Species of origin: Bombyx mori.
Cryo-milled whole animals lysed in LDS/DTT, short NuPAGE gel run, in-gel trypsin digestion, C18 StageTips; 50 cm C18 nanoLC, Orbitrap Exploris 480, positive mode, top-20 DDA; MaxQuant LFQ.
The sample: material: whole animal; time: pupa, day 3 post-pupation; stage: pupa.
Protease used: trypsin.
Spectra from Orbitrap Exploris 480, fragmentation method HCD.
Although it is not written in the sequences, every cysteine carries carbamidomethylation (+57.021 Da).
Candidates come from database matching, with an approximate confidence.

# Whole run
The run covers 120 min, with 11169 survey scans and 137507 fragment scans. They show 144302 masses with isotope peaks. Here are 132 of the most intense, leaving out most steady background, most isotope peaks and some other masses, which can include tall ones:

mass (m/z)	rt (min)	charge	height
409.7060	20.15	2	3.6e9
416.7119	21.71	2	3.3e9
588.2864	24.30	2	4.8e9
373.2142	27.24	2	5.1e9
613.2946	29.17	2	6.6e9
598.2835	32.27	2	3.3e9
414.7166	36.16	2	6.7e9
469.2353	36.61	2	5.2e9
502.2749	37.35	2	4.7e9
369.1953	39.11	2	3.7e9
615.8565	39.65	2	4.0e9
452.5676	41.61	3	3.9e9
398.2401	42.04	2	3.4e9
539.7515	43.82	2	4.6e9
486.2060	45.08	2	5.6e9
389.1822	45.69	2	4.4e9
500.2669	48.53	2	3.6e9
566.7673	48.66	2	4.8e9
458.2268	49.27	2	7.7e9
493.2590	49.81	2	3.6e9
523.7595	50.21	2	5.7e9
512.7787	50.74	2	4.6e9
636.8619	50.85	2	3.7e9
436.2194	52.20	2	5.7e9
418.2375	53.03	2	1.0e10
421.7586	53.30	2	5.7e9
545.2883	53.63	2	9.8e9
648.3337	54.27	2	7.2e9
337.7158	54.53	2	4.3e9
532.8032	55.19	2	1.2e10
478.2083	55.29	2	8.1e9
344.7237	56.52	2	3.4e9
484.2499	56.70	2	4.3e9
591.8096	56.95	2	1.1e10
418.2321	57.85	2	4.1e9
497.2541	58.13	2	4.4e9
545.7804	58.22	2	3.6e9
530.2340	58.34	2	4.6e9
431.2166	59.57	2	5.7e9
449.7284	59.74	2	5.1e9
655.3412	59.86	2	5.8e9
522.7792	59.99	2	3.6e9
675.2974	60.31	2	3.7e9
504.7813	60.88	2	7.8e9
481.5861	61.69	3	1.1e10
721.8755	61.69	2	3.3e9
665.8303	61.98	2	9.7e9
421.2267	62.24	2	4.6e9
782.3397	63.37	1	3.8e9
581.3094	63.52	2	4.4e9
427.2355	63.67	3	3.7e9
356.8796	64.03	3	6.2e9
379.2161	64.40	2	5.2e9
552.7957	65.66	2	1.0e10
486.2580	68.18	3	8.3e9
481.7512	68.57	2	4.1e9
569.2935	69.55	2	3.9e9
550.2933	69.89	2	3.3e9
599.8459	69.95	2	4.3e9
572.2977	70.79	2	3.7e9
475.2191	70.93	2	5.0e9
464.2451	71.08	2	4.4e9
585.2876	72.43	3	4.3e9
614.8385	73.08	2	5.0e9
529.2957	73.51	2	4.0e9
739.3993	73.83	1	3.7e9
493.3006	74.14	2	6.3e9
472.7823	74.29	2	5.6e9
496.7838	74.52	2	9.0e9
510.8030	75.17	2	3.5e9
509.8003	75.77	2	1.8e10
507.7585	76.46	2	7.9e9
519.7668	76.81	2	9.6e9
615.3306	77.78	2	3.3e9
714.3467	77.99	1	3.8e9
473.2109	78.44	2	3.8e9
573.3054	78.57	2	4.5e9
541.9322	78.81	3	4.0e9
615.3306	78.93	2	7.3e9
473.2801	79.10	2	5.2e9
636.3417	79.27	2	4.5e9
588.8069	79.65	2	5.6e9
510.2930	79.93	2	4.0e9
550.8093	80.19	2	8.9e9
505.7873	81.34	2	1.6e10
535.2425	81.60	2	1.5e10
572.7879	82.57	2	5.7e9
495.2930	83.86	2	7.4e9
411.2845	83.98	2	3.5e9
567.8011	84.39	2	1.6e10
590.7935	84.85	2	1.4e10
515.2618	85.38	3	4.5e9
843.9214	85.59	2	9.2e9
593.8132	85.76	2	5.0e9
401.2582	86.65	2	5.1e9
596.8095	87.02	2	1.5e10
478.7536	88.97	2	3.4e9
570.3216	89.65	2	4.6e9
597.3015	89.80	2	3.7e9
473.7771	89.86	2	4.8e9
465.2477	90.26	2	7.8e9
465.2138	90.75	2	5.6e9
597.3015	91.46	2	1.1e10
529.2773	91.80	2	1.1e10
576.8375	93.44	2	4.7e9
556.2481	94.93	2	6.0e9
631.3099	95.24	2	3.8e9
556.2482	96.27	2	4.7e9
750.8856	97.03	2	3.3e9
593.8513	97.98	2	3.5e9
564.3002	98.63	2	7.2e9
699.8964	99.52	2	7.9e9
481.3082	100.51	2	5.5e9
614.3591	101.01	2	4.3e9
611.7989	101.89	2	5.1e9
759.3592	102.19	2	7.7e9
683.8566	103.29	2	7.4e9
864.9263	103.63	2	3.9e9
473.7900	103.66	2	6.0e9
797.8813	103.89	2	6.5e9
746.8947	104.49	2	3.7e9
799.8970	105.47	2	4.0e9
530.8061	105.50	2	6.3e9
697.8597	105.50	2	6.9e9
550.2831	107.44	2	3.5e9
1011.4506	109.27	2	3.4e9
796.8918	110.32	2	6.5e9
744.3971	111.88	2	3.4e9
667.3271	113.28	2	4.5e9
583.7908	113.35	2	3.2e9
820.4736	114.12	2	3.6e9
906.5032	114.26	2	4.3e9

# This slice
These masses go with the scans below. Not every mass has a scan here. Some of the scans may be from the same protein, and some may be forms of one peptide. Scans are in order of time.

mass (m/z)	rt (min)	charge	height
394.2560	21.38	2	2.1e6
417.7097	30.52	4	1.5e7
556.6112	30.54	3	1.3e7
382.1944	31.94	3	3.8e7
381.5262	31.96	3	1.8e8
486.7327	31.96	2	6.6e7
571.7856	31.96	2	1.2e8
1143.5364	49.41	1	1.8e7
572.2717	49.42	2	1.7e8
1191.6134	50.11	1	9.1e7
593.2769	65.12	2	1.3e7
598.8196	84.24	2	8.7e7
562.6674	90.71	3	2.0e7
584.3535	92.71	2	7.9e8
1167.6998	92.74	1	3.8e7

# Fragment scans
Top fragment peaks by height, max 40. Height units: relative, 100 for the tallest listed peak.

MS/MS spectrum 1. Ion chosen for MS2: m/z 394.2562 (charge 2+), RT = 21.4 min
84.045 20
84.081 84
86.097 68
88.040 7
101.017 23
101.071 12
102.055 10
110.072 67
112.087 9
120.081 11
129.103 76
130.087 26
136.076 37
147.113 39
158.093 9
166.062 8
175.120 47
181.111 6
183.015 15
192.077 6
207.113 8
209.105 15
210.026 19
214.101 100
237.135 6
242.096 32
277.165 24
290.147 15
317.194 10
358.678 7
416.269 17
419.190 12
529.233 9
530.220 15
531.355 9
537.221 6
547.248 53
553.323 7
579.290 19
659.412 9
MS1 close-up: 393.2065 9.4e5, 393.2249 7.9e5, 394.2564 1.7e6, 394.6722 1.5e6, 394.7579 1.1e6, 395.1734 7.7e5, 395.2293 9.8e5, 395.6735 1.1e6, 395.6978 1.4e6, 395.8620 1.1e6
Fragment assignments:
imm(Q-NH3): 84.045
imm(K-NH3): 84.081
imm(L/I): 86.097
imm(Q): 101.071
y(1)-H2O: 129.103
y(1)-NH3: 130.087
y(1): 147.113
y(5): 531.355
y(6): 659.412
Candidates, best first:
1. KQAVTIK, 0.85
2. KDGKVIK, 0.05
The evidence is split between these peptides.

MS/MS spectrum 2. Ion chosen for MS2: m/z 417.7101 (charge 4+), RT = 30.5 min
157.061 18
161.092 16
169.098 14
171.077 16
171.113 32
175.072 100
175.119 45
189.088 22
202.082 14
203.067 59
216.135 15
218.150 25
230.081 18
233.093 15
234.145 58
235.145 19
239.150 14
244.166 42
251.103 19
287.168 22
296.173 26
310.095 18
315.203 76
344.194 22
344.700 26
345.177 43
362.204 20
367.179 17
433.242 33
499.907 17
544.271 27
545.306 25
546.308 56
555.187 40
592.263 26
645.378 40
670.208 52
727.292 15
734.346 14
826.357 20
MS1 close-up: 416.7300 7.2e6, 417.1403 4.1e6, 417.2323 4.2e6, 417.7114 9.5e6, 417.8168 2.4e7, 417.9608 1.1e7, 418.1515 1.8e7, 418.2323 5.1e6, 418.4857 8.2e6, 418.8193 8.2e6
Fragment assignments:
b(2): 171.113
y(2): 218.150
y(3): 315.203
y(14) 3+: 499.907
y(5): 544.271
Candidates, best first:
1. GLSGCHVEGVKNDPAK, 0.90

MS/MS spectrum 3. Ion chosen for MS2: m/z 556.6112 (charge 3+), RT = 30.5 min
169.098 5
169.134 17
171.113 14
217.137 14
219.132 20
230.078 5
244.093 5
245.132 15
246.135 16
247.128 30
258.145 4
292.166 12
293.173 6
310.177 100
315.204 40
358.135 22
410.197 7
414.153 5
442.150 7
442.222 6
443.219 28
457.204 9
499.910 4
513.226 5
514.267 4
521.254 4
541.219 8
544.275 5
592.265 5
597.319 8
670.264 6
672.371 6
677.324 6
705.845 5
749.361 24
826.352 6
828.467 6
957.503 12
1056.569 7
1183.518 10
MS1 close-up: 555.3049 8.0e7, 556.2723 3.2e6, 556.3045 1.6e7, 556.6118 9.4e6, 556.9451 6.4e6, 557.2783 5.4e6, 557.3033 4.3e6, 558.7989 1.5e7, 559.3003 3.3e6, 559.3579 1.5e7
The same neutral mass as scan 2, in a different charge state and at about the same time. The peaks in common include that scan's b(2), y(3), y(5) and y(14) 3+.
Fragment assignments:
b(2): 171.113
b(3): 258.145
y(3): 315.204
int. SGCH: 442.150
y(14) 3+: 499.910
y(5): 544.275
y(11) 2+: 597.319
y(6): 672.371
y(13) 2+: 705.845
y(14) 2+: 749.361
y(8): 828.467
y(9): 957.503
y(10): 1056.569
Candidates, best first:
1. GLSGCHVEGVKNDPAK, 0.99

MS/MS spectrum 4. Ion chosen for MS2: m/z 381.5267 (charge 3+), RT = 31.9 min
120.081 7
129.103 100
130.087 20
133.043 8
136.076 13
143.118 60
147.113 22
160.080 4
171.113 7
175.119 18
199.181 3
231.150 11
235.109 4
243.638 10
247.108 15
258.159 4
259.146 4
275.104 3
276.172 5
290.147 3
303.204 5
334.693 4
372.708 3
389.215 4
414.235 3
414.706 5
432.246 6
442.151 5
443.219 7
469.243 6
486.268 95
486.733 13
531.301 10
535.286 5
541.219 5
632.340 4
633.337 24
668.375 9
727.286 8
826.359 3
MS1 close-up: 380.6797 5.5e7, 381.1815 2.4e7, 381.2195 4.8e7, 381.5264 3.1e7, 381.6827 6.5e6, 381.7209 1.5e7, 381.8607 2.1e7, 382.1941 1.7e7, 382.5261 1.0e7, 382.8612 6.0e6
Compared with scan 3, the neutral mass is about 525.25 Da lighter. Recurring here: scan 3's b(2). Shifted by that mass, divided by the ion's charge: that scan's y(6) to 147.113 (y(1) here), y(9) to 432.246 (y(4) here), y(11) 2+ to 334.693 (y(6) 2+ here), y(13) 2+ to 443.219 (y(8) 2+ here), y(14) 2+ to 486.733 (y(9) 2+ here).
Fragment assignments:
y(1)-H2O: 129.103
y(1)-NH3: 130.087
imm(C(cam)): 133.043
a(2): 143.118
y(1): 147.113
b(2): 171.113
y(3): 303.204
y(6) 2+: 334.693
y(4)-H2O: 414.235
y(7) 2+: 414.706
y(4): 432.246
int. SGCH: 442.151
y(8) 2+: 443.219
y(9) 2+: 486.733
y(6): 668.375
Candidates, best first:
1. GLSGCHVEGVK, 0.99

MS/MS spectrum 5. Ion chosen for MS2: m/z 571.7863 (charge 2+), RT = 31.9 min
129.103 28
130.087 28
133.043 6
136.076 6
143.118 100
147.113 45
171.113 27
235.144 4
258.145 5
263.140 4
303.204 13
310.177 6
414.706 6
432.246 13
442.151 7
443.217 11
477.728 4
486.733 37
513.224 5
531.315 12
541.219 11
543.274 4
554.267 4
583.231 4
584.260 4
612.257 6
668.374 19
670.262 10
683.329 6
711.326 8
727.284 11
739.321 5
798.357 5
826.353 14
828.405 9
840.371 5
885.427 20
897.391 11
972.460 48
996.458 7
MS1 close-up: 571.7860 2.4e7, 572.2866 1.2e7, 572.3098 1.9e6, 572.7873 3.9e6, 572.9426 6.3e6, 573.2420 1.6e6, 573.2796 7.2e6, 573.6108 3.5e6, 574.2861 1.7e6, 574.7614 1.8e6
Same neutral mass as scan 4, at another charge and at about the same time. Recurring here: that scan's b(2), y(1), y(3), y(4), y(6), y(7) 2+, y(8) 2+ and y(9) 2+.
Fragment assignments:
y(1)-H2O: 129.103
y(1)-NH3: 130.087
imm(C(cam)): 133.043
a(2): 143.118
y(1): 147.113
b(2): 171.113
b(3): 258.145
y(3): 303.204
y(7) 2+: 414.706
y(4): 432.246
int. SGCH: 442.151
y(8) 2+: 443.217
y(9)-H2O 2+: 477.728
y(9) 2+: 486.733
y(5): 531.315
y(10) 2+: 543.274
a(6): 584.260
b(6): 612.257
y(6): 668.374
a(7): 683.329
b(7): 711.326
y(7): 828.405
b(8): 840.371
y(8): 885.427
b(9): 897.391
y(9): 972.460
b(10): 996.458
Candidates, best first:
1. GLSGCHVEGVK, 0.99

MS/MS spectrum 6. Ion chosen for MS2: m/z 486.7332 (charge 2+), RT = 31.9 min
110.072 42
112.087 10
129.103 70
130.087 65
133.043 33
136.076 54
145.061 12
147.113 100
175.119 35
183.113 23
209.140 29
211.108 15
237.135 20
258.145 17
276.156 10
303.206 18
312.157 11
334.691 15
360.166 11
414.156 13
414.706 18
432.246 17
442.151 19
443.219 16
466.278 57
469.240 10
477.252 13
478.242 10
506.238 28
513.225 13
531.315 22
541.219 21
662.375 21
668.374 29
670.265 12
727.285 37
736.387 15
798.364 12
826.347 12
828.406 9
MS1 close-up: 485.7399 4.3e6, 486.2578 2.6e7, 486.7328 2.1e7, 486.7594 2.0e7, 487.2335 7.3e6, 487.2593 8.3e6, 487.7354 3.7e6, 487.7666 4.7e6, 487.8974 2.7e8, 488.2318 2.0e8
Relative to scan 5, the neutral mass is about 170.11 Da lighter. The two peak together, so the shorter may have broken off the longer in the ion source. Shared peaks include that scan's y(1), y(3), y(4), y(5), y(6), y(7), y(7) 2+ and y(8) 2+. Shifted by that mass: scan 5's b(6) to 442.151 (b(4) here), b(7) to 541.219 (b(5) here), b(8) to 670.265 (b(6) here), b(9) to 727.285 (b(7) here), b(10) to 826.347 (b(8) here).
Fragment assignments:
imm(H): 110.072
y(1)-H2O: 129.103
y(1)-NH3: 130.087
imm(C(cam)): 133.043
b(2): 145.061
y(1): 147.113
int. HV-CO: 209.140
int. HV: 237.135
y(3): 303.206
y(6) 2+: 334.691
a(4): 414.156
y(7) 2+: 414.706
y(4): 432.246
b(4): 442.151
y(8) 2+: 443.219
a(5): 513.225
y(5): 531.315
b(5): 541.219
y(6): 668.374
b(6): 670.265
b(7): 727.285
a(8): 798.364
b(8): 826.347
y(7): 828.406
Candidates, best first:
1. SGCHVEGVK, 0.99

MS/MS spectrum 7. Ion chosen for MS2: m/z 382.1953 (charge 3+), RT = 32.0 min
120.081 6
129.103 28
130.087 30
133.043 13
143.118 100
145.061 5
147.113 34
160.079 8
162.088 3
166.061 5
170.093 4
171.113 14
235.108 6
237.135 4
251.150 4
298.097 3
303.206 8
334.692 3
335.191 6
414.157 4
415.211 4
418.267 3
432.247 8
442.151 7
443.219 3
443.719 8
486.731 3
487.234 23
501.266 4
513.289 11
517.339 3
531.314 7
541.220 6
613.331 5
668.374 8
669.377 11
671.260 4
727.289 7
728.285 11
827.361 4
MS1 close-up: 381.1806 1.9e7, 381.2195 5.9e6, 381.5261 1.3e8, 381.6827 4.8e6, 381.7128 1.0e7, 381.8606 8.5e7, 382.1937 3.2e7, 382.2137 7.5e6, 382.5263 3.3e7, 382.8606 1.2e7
Fragment assignments:
y(1)-H2O: 129.103
y(1)-NH3: 130.087
imm(C(cam)): 133.043
a(2): 143.118
int. SG: 145.061
y(1): 147.113
b(2): 171.113
int. HV: 237.135
int. CH: 298.097
y(3): 303.206
y(6) 2+: 334.692
y(6) 2+ 13C: 335.191
y(4): 432.247
int. SGCH: 442.151
y(8) 2+: 443.219
y(8) 2+ 13C: 443.719
y(9) 2+: 486.731
y(9) 2+ 13C: 487.234
y(5): 531.314
y(6): 668.374
y(6) 13C: 669.377
Candidates, best first:
1. GLSGCHVEGVK with an M+2 precursor, 0.99

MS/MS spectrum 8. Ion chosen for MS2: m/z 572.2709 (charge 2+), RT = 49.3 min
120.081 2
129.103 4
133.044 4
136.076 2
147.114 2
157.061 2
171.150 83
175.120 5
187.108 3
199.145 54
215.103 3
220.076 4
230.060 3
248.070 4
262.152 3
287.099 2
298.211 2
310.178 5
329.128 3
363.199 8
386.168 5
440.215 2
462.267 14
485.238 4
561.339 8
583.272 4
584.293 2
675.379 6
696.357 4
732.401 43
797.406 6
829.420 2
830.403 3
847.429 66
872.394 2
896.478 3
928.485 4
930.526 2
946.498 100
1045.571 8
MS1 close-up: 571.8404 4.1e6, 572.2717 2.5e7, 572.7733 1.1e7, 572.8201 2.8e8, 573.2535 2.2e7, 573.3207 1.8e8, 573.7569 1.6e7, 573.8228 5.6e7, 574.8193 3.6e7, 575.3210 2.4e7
Fragment assignments:
y(1)-H2O: 129.103
a(1): 133.044
imm(Y): 136.076
y(1): 147.114
a(2): 220.076
b(2)-H2O: 230.060
b(2): 248.070
y(2): 310.178
b(3)-H2O: 329.128
y(5): 583.272
y(6): 696.357
y(7): 797.406
y(8): 896.478
Candidates, best first:
1. CSVTLTGDYK, 0.90
Probable co-eluting peptide: VVVDGNVVTSR [z=2] - y(1) 175.120, b(2) 199.145, y(2) 262.152, b(3) 298.211, y(3) 363.199, y(4) 462.267, y(5) 561.339, y(6) 675.379, y(7) 732.401, y(8) 847.429, y(9) 946.498, y(10) 1045.571

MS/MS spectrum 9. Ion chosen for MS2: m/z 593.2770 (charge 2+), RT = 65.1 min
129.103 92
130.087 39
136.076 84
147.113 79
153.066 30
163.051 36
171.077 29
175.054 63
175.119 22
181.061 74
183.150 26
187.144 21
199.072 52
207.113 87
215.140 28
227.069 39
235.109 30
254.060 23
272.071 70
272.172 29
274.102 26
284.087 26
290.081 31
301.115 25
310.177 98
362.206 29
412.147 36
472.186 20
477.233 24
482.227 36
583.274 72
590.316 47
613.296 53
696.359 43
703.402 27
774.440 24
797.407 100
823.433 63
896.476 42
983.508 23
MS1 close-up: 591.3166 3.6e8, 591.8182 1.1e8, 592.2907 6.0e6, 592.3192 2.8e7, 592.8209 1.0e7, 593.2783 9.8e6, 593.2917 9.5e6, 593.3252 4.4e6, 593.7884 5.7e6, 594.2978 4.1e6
Against scan 8, the neutral mass is about 42.01 Da heavier. Recurring here: that scan's y(1), y(2), y(5), y(6), y(7) and y(8). Moved by the same mass: scan 8's b(2) to 290.081.
Fragment assignments:
y(1)-H2O: 129.103
y(1)-NH3: 130.087
imm(Y): 136.076
y(1): 147.113
a(1): 175.054
int. TL-CO: 187.144
int. TL: 215.140
b(2)-H2O: 272.071
int. TGD: 274.102
b(2): 290.081
y(2): 310.177
b(4)-H2O: 472.186
y(4): 482.227
y(5): 583.274
y(6): 696.359
y(7): 797.407
y(8): 896.476
y(9): 983.508
Candidates, best first:
1. (ac)-CSVTLTGDYK, 0.90

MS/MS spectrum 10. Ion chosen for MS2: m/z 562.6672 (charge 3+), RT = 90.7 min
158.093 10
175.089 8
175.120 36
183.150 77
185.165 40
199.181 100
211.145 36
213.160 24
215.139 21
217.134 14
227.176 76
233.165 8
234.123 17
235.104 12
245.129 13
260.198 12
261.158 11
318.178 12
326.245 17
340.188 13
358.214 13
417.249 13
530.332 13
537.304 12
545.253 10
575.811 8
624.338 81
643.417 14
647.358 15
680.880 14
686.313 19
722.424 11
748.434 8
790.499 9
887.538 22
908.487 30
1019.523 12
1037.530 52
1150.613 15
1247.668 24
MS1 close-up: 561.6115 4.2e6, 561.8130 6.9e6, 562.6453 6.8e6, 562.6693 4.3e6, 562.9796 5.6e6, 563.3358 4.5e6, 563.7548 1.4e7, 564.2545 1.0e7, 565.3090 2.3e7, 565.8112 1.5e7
Fragment assignments:
int. LP-CO: 183.150
int. LV-CO: 185.165
a(2): 199.181
int. LP: 211.145
int. LV: 213.160
b(2): 227.176
y(2): 260.198
b(3): 326.245
int. PIE: 340.188
y(4): 537.304
y(10) 2+: 575.811
y(11) 2+: 624.338
y(12) 2+: 680.880
y(6): 722.424
y(8): 908.487
y(9)-H2O: 1019.523
y(9): 1037.530
y(10): 1150.613
y(11): 1247.668
Candidates, best first:
1. LLVLPIEGEGKYNIK, 0.99
Probable co-eluting peptide: VKNDDNIPFLLVGNK [z=3] - y(2) 261.158, y(3) 318.178, y(4) 417.249, y(5) 530.332, y(6) 643.417, b(6) 686.313, y(8) 887.538

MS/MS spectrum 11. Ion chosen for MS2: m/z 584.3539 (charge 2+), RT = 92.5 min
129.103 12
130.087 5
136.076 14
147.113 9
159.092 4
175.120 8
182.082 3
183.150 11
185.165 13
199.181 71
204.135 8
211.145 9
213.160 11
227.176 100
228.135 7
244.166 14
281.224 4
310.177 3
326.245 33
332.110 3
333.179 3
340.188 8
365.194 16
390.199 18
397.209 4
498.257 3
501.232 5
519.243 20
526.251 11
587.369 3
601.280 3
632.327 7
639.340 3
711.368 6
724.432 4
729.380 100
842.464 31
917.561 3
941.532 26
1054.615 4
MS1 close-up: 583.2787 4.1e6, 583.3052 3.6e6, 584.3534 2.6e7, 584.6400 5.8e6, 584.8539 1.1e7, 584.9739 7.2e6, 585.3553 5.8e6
Relative to scan 10, the neutral mass is about 518.29 Da lighter. Shared peaks include that scan's b(2) and b(3). Shifted by that mass: that scan's y(6) to 204.135 (y(2) here), y(8) to 390.199 (y(4) here), y(9) to 519.243 (y(5) here), y(10) to 632.327 (y(6) here), y(11) to 729.380 (y(7) here).
Fragment assignments:
y(1)-H2O: 129.103
y(1)-NH3: 130.087
y(1): 147.113
int. LP-CO: 183.150
int. LV-CO: 185.165
a(2): 199.181
y(2): 204.135
int. LP: 211.145
int. LV: 213.160
b(2): 227.176
b(3): 326.245
y(3): 333.179
int. PIE: 340.188
y(7) 2+: 365.194
y(4): 390.199
int. PIEG: 397.209
y(5)-H2O: 501.232
y(5): 519.243
int. PIEGE: 526.251
y(6): 632.327
y(7)-H2O: 711.368
y(7): 729.380
y(8): 842.464
y(9): 941.532
y(10): 1054.615
Candidates, best first:
1. LLVLPIEGEGK, 0.99

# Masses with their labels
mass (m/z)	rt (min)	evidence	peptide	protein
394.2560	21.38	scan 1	KQAVTIK	Juvenile hormone binding protein (Q402D8)
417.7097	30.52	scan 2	GLSGCHVEGVKNDPAK	Juvenile hormone binding protein (Q402D8)
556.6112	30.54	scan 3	GLSGCHVEGVKNDPAK	Juvenile hormone binding protein (Q402D8)
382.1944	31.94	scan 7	GLSGCHVEGVK with an M+2 precursor	Juvenile hormone binding protein (Q402D8)
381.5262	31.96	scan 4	GLSGCHVEGVK	Juvenile hormone binding protein (Q402D8)
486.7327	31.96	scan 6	SGCHVEGVK	Juvenile hormone binding protein (Q402D8)
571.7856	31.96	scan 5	GLSGCHVEGVK	Juvenile hormone binding protein (Q402D8)
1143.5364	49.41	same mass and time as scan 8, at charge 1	CSVTLTGDYK	Juvenile hormone binding protein (Q402D8)
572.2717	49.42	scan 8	CSVTLTGDYK	Juvenile hormone binding protein (Q402D8)
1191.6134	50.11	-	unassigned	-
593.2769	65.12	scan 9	(ac)-CSVTLTGDYK	Juvenile hormone binding protein (Q402D8)
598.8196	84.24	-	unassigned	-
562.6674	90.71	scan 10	LLVLPIEGEGKYNIK	Juvenile hormone binding protein (Q402D8)
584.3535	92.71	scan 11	LLVLPIEGEGK	Juvenile hormone binding protein (Q402D8)
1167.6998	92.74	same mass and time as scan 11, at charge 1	LLVLPIEGEGK	Juvenile hormone binding protein (Q402D8)

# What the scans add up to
- Scans 1, 2, 3, 4, 5, 6, 7, 8, 9, 10 and 11: 7 peptides of Juvenile hormone binding protein (an0128, Q402D8). These scans cover residues 82-97, 99-115 and 120-134 of its 237 residues.